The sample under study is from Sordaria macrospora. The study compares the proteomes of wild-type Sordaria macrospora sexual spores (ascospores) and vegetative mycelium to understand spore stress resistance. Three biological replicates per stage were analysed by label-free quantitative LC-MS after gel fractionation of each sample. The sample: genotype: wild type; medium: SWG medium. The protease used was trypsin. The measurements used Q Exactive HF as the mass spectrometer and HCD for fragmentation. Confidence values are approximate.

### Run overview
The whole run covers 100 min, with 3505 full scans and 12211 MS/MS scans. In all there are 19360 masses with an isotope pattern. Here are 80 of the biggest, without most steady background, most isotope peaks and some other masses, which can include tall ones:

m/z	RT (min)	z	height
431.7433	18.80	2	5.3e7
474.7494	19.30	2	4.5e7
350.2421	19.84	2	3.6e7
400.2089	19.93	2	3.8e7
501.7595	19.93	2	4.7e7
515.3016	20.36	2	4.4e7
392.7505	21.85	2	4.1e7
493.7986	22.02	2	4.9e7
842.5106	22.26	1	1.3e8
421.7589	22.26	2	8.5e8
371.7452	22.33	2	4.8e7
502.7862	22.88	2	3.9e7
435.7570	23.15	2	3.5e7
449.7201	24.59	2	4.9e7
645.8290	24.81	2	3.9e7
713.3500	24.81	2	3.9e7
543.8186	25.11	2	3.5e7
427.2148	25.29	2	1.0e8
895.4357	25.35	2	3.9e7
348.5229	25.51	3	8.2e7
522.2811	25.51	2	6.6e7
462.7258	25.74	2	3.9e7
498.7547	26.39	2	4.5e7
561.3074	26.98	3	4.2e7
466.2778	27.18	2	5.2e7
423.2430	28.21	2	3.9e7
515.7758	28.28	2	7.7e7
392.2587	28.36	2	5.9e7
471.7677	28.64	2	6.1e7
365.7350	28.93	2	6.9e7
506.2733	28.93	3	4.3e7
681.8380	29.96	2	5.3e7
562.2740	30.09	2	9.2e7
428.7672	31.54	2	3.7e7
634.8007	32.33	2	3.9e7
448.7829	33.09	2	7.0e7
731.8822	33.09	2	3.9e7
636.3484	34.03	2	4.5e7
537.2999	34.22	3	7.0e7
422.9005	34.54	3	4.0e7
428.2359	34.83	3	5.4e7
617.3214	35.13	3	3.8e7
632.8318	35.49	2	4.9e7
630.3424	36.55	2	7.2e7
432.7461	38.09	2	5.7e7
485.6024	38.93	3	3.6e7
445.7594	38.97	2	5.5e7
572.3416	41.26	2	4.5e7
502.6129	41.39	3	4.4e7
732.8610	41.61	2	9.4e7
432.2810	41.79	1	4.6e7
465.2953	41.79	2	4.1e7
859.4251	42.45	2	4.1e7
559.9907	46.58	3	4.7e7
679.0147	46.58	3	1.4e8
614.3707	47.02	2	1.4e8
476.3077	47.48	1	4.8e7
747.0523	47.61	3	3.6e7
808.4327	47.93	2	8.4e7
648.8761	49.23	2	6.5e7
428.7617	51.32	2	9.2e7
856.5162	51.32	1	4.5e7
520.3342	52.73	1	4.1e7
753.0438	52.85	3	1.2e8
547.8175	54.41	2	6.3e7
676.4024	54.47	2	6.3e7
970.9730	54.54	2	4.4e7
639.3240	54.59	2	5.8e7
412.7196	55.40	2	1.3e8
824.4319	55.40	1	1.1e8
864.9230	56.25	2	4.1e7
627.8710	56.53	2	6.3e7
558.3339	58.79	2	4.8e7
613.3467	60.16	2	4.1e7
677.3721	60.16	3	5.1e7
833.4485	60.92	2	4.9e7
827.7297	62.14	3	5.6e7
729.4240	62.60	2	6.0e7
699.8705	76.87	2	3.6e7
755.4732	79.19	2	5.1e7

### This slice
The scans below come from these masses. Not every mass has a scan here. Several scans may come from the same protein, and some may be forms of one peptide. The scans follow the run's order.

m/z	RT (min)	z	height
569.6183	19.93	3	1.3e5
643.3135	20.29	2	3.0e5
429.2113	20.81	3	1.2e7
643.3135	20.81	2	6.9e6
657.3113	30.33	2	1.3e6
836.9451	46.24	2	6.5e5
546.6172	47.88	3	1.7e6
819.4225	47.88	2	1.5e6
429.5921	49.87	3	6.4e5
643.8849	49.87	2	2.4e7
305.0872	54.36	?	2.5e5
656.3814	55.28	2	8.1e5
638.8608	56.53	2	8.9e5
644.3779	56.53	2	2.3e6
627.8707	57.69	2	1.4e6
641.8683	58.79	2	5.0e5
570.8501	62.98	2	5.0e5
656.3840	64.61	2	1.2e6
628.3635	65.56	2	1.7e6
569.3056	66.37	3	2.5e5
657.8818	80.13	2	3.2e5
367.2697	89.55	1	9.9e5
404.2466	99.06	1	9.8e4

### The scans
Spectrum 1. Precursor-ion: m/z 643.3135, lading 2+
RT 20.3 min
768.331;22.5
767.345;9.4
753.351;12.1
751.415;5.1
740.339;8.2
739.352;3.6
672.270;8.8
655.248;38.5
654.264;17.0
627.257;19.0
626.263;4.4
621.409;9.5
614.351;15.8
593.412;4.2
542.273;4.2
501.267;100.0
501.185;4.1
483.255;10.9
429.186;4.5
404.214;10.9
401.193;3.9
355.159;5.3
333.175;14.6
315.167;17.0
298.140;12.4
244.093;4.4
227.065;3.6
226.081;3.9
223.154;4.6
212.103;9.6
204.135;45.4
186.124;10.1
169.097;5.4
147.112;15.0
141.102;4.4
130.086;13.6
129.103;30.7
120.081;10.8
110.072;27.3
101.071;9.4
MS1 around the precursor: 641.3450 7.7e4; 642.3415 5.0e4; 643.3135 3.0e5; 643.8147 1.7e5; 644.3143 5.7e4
Annotation: y1+ +K = 147.11, y2+ +G = 204.14, y3+ +E = 333.18, y4+ +A = 404.21, y5+ +P = 501.27, y6+ +I = 614.35, y7+ +H = 751.42, b2+ +QD = 244.09, b6+ = 672.27, y1-H2O+ = 129.10, y1-NH3+ = 130.09, y2-H2O+ = 186.12, y3-H2O+ = 315.17, y5-H2O+ = 483.26, b2-H2O+ = 226.08, b2-NH3+ = 227.07, b6-H2O+ = 654.26, b6-NH3+ = 655.25, b7-H2O+ = 767.35, b7-NH3+ = 768.33, a1+ = 101.07, internal-PA-CO = 141.10, internal-PA = 169.10, internal-PAE = 298.14, internal-PAEG = 355.16, internal-GSFH = 429.19, imm(H) = 110.07, imm(F) = 120.08
Top hit: QDGSFHIPAEGK, probability 99%
Source protein: 60S ribosomal protein L7 (SMACR_02108, A0A8S8ZG88)

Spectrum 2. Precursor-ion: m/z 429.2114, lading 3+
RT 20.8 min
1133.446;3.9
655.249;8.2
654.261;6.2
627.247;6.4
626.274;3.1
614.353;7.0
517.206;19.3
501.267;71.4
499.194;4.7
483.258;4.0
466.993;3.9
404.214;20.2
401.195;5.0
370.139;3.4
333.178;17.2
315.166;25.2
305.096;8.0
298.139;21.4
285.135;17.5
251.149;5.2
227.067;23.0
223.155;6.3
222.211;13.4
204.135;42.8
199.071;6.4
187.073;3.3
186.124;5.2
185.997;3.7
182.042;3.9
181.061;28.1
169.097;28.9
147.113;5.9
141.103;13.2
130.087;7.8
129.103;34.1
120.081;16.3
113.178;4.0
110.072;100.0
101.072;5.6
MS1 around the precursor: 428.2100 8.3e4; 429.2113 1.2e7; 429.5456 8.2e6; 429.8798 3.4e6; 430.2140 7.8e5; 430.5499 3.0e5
The same neutral mass as scan 1, in a different charge state. Recurring here: scan 1's y1+, y2+, y3+, y4+, y5+ and y6+.
Annotation: y1+ +K = 147.11, y2+ +G = 204.14, y3+ +E = 333.18, y4+ +A = 404.21, y5+ +P = 501.27, y6+ +I = 614.35, y1-H2O+ = 129.10, y1-NH3+ = 130.09, y2-H2O+ = 186.12, y3-H2O+ = 315.17, y5-H2O+ = 483.26, b2-NH3+ = 227.07, b4-H2O+ = 370.14, b5-H2O+ = 517.21, b6-H2O+ = 654.26, b6-NH3+ = 655.25, a1+ = 101.07, internal-PA-CO = 141.10, internal-PA = 169.10, internal-EG = 187.07, internal-HI-CO = 223.16, internal-HI = 251.15, internal-FH = 285.14, internal-PAE = 298.14, imm(H) = 110.07, imm(F) = 120.08
Top hit: QDGSFHIPAEGK, probability 99%
Source protein: 60S ribosomal protein L7 (SMACR_02108, A0A8S8ZG88)

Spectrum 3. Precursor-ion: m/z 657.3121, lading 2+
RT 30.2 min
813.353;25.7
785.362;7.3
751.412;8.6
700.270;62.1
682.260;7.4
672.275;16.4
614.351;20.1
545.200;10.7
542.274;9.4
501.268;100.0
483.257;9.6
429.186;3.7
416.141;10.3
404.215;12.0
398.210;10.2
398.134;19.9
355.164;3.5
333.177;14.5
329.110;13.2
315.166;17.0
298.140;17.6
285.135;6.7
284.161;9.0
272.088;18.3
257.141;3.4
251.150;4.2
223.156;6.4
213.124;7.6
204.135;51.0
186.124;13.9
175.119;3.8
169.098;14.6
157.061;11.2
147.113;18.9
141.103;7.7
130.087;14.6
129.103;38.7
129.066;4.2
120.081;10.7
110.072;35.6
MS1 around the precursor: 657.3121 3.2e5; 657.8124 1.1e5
Compared with scan 1, the neutral mass is about 28.00 Da heavier. The peaks in common include scan 1's y1+, y2+, y3+, y4+, y5+, y6+ and y7+. Moved by the same mass: scan 1's b2+ to 272.09, b6+ to 700.27.
Annotation: y1+ +K = 147.11, y2+ +G = 204.14, y3+ +E = 333.18, y4+ +A = 404.22, y5+ +P = 501.27, y6+ +I = 614.35, y7+ +H = 751.41, b1+ +(+27.99)-Q = 157.06, b2+ +D = 272.09, b3+ +G = 329.11, b4+ +S = 416.14, b6+ +FH = 700.27, b7+ +I = 813.35, y1-H2O+ = 129.10, y1-NH3+ = 130.09, y2-H2O+ = 186.12, y3-H2O+ = 315.17, y5-H2O+ = 483.26, b4-H2O+ = 398.13, b5-H2O+ = 545.20, b6-H2O+ = 682.26, a1+ = 129.07, a6+ = 672.28, a7+ = 785.36, internal-PA-CO = 141.10, internal-PA = 169.10, internal-HI-CO = 223.16, internal-HI = 251.15, internal-FH-CO = 257.14, internal-FH = 285.14, internal-PAE = 298.14, internal-PAEG = 355.16, internal-GSFH = 429.19, imm(H) = 110.07, imm(F) = 120.08
Top hit: (+27.99)-QDGSFHIPAEGK, probability 90%
Source protein: 60S ribosomal protein L7 (SMACR_02108, A0A8S8ZG88)

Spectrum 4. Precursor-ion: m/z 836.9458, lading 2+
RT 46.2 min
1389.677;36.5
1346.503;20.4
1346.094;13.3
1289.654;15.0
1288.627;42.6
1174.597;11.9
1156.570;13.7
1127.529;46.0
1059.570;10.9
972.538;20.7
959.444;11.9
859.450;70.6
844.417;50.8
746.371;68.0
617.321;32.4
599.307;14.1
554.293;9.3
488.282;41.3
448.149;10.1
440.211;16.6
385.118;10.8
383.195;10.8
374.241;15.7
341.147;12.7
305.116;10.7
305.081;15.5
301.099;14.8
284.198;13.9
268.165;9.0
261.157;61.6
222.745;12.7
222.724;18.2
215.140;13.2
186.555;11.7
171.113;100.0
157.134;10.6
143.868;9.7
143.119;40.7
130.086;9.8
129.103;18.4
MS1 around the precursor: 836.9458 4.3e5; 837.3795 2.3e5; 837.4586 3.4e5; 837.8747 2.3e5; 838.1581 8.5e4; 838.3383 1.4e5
Annotation: no ion series assigned
Top hit: not identified

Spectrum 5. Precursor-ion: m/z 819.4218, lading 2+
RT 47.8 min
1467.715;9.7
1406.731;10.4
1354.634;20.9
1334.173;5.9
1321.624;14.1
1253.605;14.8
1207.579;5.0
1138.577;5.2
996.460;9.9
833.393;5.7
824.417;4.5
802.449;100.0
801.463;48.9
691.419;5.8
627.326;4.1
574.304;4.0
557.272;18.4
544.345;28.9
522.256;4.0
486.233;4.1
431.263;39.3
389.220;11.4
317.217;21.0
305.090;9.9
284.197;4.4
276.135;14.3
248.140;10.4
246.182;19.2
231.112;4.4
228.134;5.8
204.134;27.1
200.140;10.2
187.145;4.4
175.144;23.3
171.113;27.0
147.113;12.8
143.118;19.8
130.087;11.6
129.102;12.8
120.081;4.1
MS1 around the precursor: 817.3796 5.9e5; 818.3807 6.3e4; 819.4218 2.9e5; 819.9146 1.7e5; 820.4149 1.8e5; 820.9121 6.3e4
Annotation: y1+ +K = 147.11, y2+ +G = 204.13, y3+ +L = 317.22, y4+ +N = 431.26, y7+ +IE(+21.98)E = 824.42, y10+ +NSI = 1138.58, y11+ +D = 1253.61, y12+ +T = 1354.63, y13+ +L = 1467.72, b2+ +VA = 171.11, b3+ +L = 284.20, b11+ = 1207.58, b12+ +N = 1321.62, y1-H2O+ = 129.10, y1-NH3+ = 130.09, a2+ = 143.12
Top hit: VALTDNSIIEENLGK with a sodium ion in place of a proton (+21.982 Da) (unlocalised), probability 90%
Source protein: 60S ribosomal protein L7 (SMACR_02108, A0A8S8ZG88)

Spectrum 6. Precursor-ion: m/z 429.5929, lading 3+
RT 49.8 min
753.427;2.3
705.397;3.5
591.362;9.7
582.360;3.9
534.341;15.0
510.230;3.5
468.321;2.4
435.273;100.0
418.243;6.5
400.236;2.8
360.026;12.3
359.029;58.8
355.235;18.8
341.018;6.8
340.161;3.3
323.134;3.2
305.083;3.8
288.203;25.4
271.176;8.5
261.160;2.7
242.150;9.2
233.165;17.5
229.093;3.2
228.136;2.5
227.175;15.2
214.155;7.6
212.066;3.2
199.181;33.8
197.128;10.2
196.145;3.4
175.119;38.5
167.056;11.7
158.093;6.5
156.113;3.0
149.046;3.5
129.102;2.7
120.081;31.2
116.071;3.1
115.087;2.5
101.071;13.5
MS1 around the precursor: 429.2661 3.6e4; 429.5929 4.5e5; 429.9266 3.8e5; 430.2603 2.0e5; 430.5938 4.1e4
Annotation: y1+ +R = 175.12, y2+ +I = 288.20, y3+ +F = 435.27, y4+ +V = 534.34, y5+ +G = 591.36, b2+ +LL = 227.18, b3+ +Q = 355.24, b4+ +I = 468.32, b5+ +N = 582.36, b7+ +NG = 753.43, y1-NH3+ = 158.09, y2-NH3+ = 271.18, y3-NH3+ = 418.24, a2+ = 199.18, internal-LQ-CO = 214.16, internal-IN = 228.14, internal-NN = 229.09, internal-FI-CO = 233.17, internal-LQ = 242.15, internal-FI = 261.16, imm(Q) = 101.07, imm(F) = 120.08
Top hit: LLQINNGVFIR, probability 99%
Source protein: 60S ribosomal protein L7 (SMACR_02108, A0A8S8ZG88)

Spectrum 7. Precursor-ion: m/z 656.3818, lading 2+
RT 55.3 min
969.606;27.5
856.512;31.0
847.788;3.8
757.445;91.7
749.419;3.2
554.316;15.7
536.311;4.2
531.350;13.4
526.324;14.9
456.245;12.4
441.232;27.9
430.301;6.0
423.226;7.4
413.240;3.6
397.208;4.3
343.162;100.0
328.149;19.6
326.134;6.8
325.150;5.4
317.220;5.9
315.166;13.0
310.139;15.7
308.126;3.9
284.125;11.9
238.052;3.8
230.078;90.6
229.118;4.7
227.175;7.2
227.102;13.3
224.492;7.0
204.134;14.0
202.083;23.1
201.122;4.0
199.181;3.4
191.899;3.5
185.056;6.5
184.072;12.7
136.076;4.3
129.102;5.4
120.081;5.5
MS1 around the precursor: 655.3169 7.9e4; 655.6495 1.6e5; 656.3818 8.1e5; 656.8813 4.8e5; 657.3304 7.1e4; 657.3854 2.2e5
Annotation: no ion series assigned
Top hit: no confident match

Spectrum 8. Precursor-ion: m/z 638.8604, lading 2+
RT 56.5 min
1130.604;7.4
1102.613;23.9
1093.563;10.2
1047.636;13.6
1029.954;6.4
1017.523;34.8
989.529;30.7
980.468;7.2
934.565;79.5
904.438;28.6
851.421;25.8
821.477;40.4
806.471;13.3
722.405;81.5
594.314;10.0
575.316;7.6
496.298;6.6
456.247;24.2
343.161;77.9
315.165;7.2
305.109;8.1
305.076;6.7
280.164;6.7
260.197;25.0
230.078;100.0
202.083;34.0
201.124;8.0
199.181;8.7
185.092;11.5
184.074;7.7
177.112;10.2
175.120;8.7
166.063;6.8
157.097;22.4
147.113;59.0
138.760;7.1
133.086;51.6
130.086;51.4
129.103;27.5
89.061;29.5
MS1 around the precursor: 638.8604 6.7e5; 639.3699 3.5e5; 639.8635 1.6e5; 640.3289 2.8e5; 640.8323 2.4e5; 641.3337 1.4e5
Annotation: y1+ +K = 147.11, y2+ +L = 260.20, y6+ = 722.41, y7+ +V = 821.48, y8+ +L = 934.57, y9+ +I = 1047.64, b2+ +ND = 230.08, b3+ +I = 343.16, b4+ +L = 456.25, b8+ = 904.44, b9+ +L = 1017.52, b10+ +L = 1130.60, y1-H2O+ = 129.10, y1-NH3+ = 130.09, a2+ = 202.08, a3+ = 315.17, a9+ = 989.53, a10+ = 1102.61
Top hit: NDILVPETLLK plus a sodium ion in place of a proton (+21.982 Da), site not determined, probability 90%
Source protein: 60S ribosomal protein L7 (SMACR_02108, A0A8S8ZG88)

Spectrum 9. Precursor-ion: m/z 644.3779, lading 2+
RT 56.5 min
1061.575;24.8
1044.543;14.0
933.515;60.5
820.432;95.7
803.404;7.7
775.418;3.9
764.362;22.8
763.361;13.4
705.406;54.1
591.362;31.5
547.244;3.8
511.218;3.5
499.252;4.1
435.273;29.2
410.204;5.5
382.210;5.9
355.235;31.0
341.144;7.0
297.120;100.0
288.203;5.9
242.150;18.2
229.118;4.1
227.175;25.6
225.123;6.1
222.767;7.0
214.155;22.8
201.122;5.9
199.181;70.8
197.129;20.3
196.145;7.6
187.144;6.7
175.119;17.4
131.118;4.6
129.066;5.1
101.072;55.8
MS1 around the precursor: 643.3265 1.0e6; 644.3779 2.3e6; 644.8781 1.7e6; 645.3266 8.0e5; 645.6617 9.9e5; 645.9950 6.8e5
Against scan 6, the neutral mass is about 0.98 Da heavier. The peaks in common include that scan's b2+, b3+, y1+, y2+, y3+ and y5+.
Annotation: y1+ +R = 175.12, y2+ +I = 288.20, y3+ +F = 435.27, y5+ +GV = 591.36, y6+ +N = 705.41, y7+ +N(+0.98) = 820.43, y8+ +I = 933.52, y9+ +Q = 1061.58, b2+ +LL = 227.18, b3+ +Q = 355.24, y7-NH3+ = 803.40, y9-NH3+ = 1044.54, a2+ = 199.18, internal-IN(+0.98)-CO = 201.12, internal-LQ-CO = 214.16, internal-IN(+0.98) = 229.12, internal-LQ = 242.15, imm(Q) = 101.07
Top hit: LLQIN(+0.98)NGVFIR, probability 95%; or LLQINN(+0.98)GVFIR, probability 5%
Too few site-determining ions to place the modification firmly.
Source protein: 60S ribosomal protein L7 (SMACR_02108, A0A8S8ZG88)

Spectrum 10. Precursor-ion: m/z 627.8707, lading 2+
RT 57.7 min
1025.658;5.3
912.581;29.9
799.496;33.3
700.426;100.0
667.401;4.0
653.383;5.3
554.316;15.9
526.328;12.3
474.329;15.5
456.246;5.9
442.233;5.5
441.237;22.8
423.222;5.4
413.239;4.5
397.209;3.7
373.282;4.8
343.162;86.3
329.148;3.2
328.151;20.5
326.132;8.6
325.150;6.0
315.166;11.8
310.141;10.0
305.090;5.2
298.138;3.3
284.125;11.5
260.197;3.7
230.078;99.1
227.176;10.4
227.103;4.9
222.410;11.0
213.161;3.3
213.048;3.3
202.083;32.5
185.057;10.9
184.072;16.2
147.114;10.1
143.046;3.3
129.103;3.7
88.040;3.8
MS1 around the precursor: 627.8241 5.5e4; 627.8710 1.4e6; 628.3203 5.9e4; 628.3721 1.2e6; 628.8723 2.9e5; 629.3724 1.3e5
Against scan 8, the neutral mass is about 21.98 Da lighter. The peaks in common include that scan's b2+, b3+, b4+, y1+ and y2+. Shifted by that mass: that scan's y6+ to 700.43, y7+ to 799.50, y8+ to 912.58, y9+ to 1025.66.
Annotation: y1+ +K = 147.11, y2+ +L = 260.20, y3+ +L = 373.28, y4+ +T = 474.33, y6+ +PE = 700.43, y7+ +V = 799.50, y8+ +L = 912.58, y9+ +I = 1025.66, b2+ +ND = 230.08, b3+ +I = 343.16, b4+ +L = 456.25, y1-H2O+ = 129.10, b2-NH3+ = 213.05, b3-H2O+ = 325.15, b3-NH3+ = 326.13, a2+ = 202.08, a3+ = 315.17, internal-LV = 213.16, internal-PE = 227.10, internal-IL = 227.18, internal-PET-H2O = 310.14, internal-PET = 328.15, internal-PETL = 441.24, internal-PETLL = 554.32, imm(D) = 88.04
Top hit: NDILVPETLLK, probability 99%
Source protein: 60S ribosomal protein L7 (SMACR_02108, A0A8S8ZG88)

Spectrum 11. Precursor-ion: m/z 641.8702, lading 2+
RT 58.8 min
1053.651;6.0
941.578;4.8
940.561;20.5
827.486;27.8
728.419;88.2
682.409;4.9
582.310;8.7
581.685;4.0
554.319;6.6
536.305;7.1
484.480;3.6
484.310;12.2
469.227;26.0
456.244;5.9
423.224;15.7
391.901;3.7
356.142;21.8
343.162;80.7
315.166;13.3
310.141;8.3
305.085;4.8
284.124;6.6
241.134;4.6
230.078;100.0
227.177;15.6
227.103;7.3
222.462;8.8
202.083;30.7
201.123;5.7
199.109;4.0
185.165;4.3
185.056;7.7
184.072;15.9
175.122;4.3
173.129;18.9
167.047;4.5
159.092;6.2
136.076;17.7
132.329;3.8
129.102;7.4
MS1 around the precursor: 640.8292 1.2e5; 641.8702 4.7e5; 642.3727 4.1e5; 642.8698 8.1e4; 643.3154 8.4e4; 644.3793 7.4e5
Annotation: y6+ = 728.42, y7+ +V = 827.49, y8+ +L = 940.56, y9+ +I = 1053.65, b2+ +ND = 230.08, b3+ +I = 343.16, b4+ +L = 456.24, y1-H2O+ = 129.10, y4-H2O+ = 484.31, a2+ = 202.08, a3+ = 315.17, internal-PE-CO = 199.11, internal-PE = 227.10, internal-IL = 227.18, internal-PET(+27.99) = 356.14, internal-PET(+27.99)L = 469.23, internal-PET(+27.99)LL = 582.31
Top hit: NDILVPET(+27.99)LLK, probability 35%
Source protein: 60S ribosomal protein L7 (SMACR_02108, A0A8S8ZG88), if the peptide is right

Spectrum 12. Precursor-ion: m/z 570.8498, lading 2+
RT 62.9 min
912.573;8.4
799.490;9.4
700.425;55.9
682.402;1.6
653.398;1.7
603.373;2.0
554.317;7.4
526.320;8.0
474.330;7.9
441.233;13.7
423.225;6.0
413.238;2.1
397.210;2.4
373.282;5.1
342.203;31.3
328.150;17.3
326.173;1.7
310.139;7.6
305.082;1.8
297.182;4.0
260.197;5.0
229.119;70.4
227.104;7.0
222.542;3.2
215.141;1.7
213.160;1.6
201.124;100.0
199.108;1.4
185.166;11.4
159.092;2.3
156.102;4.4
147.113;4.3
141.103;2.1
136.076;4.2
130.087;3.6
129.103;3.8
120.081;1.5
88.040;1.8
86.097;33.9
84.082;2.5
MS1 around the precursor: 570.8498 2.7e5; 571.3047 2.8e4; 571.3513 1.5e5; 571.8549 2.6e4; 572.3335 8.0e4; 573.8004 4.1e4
Compared with scan 10, the neutral mass is about 114.04 Da lighter. Recurring here: scan 10's y1+, y2+, y3+, y4+, y6+, y7+ and y8+. Shifted by that mass: that scan's b3+ to 229.12 (b2+ here), b4+ to 342.20 (b3+ here).
Annotation: y1+ +K = 147.11, y2+ +L = 260.20, y3+ +L = 373.28, y4+ +T = 474.33, y5+ +E = 603.37, y6+ +P = 700.43, y7+ +V = 799.49, y8+ +L = 912.57, b2+ +DI = 229.12, b3+ +L = 342.20, y1-H2O+ = 129.10, y1-NH3+ = 130.09, a1+ = 88.04, a2+ = 201.12, internal-LV-CO = 185.17, internal-PE-CO = 199.11, internal-LV = 213.16, internal-TL = 215.14, internal-PE = 227.10, internal-PET-H2O = 310.14, internal-VPE = 326.17, internal-PET = 328.15, internal-PETL = 441.23, internal-PETLL = 554.32, imm(K-NH3) = 84.08, imm(L/I) = 86.10
Top hit: DILVPETLLK, probability 99%
Source protein: 60S ribosomal protein L7 (SMACR_02108, A0A8S8ZG88)

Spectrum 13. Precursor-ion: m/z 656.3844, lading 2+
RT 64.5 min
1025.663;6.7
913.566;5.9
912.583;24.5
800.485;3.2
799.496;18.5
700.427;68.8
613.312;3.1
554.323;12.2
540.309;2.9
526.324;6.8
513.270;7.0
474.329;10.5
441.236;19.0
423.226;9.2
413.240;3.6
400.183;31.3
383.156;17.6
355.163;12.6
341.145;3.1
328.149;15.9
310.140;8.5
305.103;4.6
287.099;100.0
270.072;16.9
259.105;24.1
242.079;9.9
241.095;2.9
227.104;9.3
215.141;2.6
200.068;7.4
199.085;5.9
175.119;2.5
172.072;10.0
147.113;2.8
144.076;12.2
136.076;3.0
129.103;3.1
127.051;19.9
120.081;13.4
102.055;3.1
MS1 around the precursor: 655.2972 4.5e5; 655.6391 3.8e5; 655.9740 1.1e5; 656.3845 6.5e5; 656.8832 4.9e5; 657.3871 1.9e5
Relative to scan 10, the neutral mass is about 57.03 Da heavier. The peaks in common include scan 10's y1+, y4+, y6+, y7+, y8+ and y9+. Moved by the same mass: scan 10's b2+ to 287.10, b3+ to 400.18, b4+ to 513.27.
Annotation: y1+ +K = 147.11, y4+ +TLL = 474.33, y6+ +PE = 700.43, y7+ +V = 799.50, y8+ +L = 912.58, y9+ +I = 1025.66, b1+ +(+57.02)-N = 172.07, b2+ +D = 287.10, b3+ +I = 400.18, b4+ +L = 513.27, y1-H2O+ = 129.10, b2-NH3+ = 270.07, b3-NH3+ = 383.16, a1+ = 144.08, a2+ = 259.11, internal-TL = 215.14, internal-PE = 227.10, internal-PET-H2O = 310.14, internal-PET = 328.15, internal-PETL = 441.24, internal-PETLL = 554.32, imm(E) = 102.06
Top hit: (+57.02)-NDILVPETLLK, probability 65%; or ND(+57.02)ILVPETLLK, probability 20%
Too few site-determining ions to place the modification firmly.
Source protein: 60S ribosomal protein L7 (SMACR_02108, A0A8S8ZG88)

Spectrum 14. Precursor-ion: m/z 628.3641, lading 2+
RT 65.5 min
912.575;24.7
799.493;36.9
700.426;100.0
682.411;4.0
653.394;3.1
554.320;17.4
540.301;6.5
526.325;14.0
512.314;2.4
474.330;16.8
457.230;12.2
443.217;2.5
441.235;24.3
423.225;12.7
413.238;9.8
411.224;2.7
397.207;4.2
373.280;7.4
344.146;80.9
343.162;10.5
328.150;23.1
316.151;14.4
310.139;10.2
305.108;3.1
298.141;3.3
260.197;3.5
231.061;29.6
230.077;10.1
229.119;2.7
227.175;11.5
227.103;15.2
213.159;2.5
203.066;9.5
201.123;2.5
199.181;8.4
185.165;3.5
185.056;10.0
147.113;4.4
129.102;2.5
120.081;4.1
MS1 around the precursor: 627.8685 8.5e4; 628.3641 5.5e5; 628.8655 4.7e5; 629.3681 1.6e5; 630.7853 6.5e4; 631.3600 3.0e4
Against scan 10, the neutral mass is about 0.99 Da heavier. Recurring here: scan 10's y1+, y2+, y3+, y4+, y6+, y7+ and y8+. Shifted by that mass: that scan's b2+ to 231.06, b3+ to 344.15, b4+ to 457.23.
Annotation: y1+ +K = 147.11, y2+ +L = 260.20, y3+ +L = 373.28, y4+ +T = 474.33, y6+ +PE = 700.43, y7+ +V = 799.49, y8+ +L = 912.58, b2+ +N(+0.98)D = 231.06, b3+ +I = 344.15, b4+ +L = 457.23, y1-H2O+ = 129.10, y6-H2O+ = 682.41, a2+ = 203.07, a3+ = 316.15, internal-LV-CO = 185.17, internal-IL-CO = 199.18, internal-DI-CO = 201.12, internal-LV = 213.16, internal-PE = 227.10, internal-IL = 227.18, internal-DI = 229.12, internal-PET-H2O = 310.14, internal-PET = 328.15, internal-PETL = 441.24, internal-PETLL = 554.32
Top hit: N(+0.98)DILVPETLLK, probability 98%
Source protein: 60S ribosomal protein L7 (SMACR_02108, A0A8S8ZG88)

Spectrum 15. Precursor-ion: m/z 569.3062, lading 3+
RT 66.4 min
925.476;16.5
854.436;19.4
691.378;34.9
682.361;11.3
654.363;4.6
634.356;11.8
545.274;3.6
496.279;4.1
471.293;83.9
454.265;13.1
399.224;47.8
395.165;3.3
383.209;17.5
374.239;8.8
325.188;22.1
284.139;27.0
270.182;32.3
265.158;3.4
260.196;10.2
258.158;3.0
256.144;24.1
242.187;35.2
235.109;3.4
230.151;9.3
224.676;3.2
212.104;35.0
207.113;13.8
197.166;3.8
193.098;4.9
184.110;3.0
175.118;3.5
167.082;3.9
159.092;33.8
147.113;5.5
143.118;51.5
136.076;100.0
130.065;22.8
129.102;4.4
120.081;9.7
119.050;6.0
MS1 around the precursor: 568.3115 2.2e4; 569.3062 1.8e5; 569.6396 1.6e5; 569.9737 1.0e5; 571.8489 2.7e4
Annotation: y1+ +K = 147.11, y2+ +L = 260.20, y3+ +N = 374.24, y4+ +P = 471.29, y5+ +Y = 634.36, y6+ +G = 691.38, y7+ +Y = 854.44, y8+ +A = 925.48, b2+ +(+57.02)-IV = 270.18, b3+ +E = 399.22, b4+ +P = 496.28, b5+ +W = 682.36, y1-H2O+ = 129.10, y4-NH3+ = 454.27, a1+ = 143.12, a2+ = 242.19, a5+ = 654.36, internal-PN-CO = 184.11, internal-AY-CO = 207.11, internal-PN = 212.10, internal-AY = 235.11, internal-PW-CO = 256.14, internal-PW = 284.14, internal-PNL = 325.19, internal-PWV = 383.21, imm(Y) = 136.08, imm(W) = 159.09
Top hit: (+57.02)-IVEPWVAYGYPNLK, probability 75%
Source protein: 60S ribosomal protein L7 (SMACR_02108, A0A8S8ZG88), if the peptide is right

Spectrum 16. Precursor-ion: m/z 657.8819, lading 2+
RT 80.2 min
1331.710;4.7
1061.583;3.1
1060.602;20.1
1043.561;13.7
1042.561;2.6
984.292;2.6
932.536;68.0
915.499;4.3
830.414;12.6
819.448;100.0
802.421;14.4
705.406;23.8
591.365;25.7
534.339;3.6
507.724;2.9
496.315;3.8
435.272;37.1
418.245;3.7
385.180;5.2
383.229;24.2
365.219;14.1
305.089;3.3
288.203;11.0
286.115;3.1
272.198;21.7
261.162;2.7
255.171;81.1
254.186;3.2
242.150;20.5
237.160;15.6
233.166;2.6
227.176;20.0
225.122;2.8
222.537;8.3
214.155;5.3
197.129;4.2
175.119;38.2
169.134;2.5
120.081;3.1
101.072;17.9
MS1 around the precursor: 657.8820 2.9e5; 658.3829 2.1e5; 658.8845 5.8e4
Compared with scan 6, this peptide measures about 27.99 Da heavier. The peaks in common include scan 6's y1+, y2+, y3+, y4+ and y5+. Shifted by that mass: that scan's b2+ to 255.17, b3+ to 383.23, b4+ to 496.32.
Annotation: y1+ +R = 175.12, y2+ +I = 288.20, y3+ +F = 435.27, y4+ +V = 534.34, y5+ +G = 591.37, y6+ +N = 705.41, y7+ +N = 819.45, y8+ +I = 932.54, y9+ +Q = 1060.60, b2+ +(+27.99)-LL = 255.17, b3+ +Q = 383.23, b4+ +I = 496.32, y3-NH3+ = 418.25, y7-NH3+ = 802.42, y8-NH3+ = 915.50, y9-NH3+ = 1043.56, b2-H2O+ = 237.16, b3-H2O+ = 365.22, a2+ = 227.18, internal-LQ-CO = 214.16, internal-FI-CO = 233.17, internal-LQ = 242.15, internal-FI = 261.16, internal-NNG = 286.12, imm(Q) = 101.07, imm(F) = 120.08
Top hit: (+27.99)-LLQINNGVFIR, probability 80%
Source protein: 60S ribosomal protein L7 (SMACR_02108, A0A8S8ZG88), if the peptide is right

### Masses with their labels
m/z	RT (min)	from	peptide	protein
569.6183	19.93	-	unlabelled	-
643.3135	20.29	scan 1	QDGSFHIPAEGK	60S ribosomal protein L7 (A0A8S8ZG88)
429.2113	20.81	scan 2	QDGSFHIPAEGK	60S ribosomal protein L7 (A0A8S8ZG88)
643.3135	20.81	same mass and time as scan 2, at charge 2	QDGSFHIPAEGK	60S ribosomal protein L7 (A0A8S8ZG88)
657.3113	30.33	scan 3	(+27.99)-QDGSFHIPAEGK	60S ribosomal protein L7 (A0A8S8ZG88)
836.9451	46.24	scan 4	unlabelled	-
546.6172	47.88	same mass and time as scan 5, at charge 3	VALTDNSIIEENLGK, carrying a sodium ion in place of a proton (+21.982 Da) at an undetermined site	60S ribosomal protein L7 (A0A8S8ZG88)
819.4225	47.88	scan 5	VALTDNSIIEENLGK and a sodium ion in place of a proton (+21.982 Da), position not fixed by the fragments	60S ribosomal protein L7 (A0A8S8ZG88)
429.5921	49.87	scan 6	LLQINNGVFIR	60S ribosomal protein L7 (A0A8S8ZG88)
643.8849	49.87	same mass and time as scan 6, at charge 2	LLQINNGVFIR	60S ribosomal protein L7 (A0A8S8ZG88)
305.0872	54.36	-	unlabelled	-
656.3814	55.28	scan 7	unlabelled	-
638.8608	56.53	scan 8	NDILVPETLLK, carrying a sodium ion in place of a proton (+21.982 Da) at an undetermined site	60S ribosomal protein L7 (A0A8S8ZG88)
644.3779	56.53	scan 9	LLQIN(+0.98)NGVFIR (site uncertain)	60S ribosomal protein L7 (A0A8S8ZG88)
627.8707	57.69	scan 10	NDILVPETLLK	60S ribosomal protein L7 (A0A8S8ZG88)
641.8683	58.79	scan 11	NDILVPET(+27.99)LLK (only a guess)	60S ribosomal protein L7 (A0A8S8ZG88), if the peptide is right
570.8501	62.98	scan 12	DILVPETLLK	60S ribosomal protein L7 (A0A8S8ZG88)
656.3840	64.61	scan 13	(+57.02)-NDILVPETLLK (site uncertain)	60S ribosomal protein L7 (A0A8S8ZG88)
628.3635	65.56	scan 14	N(+0.98)DILVPETLLK	60S ribosomal protein L7 (A0A8S8ZG88)
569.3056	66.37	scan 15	(+57.02)-IVEPWVAYGYPNLK (uncertain)	60S ribosomal protein L7 (A0A8S8ZG88), if the peptide is right
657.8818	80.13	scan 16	(+27.99)-LLQINNGVFIR (uncertain)	60S ribosomal protein L7 (A0A8S8ZG88), if the peptide is right
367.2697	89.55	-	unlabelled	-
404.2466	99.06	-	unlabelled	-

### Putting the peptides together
- Scans 1, 2, 3, 5, 6, 8, 9, 10, 12, 13 and 14: 5 peptides of 60S ribosomal protein L7 (SMACR_02108, A0A8S8ZG88). These scans cover residues 9-19, 76-87, 113-123 and 166-180 of its 248 residues. Scans 11, 15 and 16 may belong here too.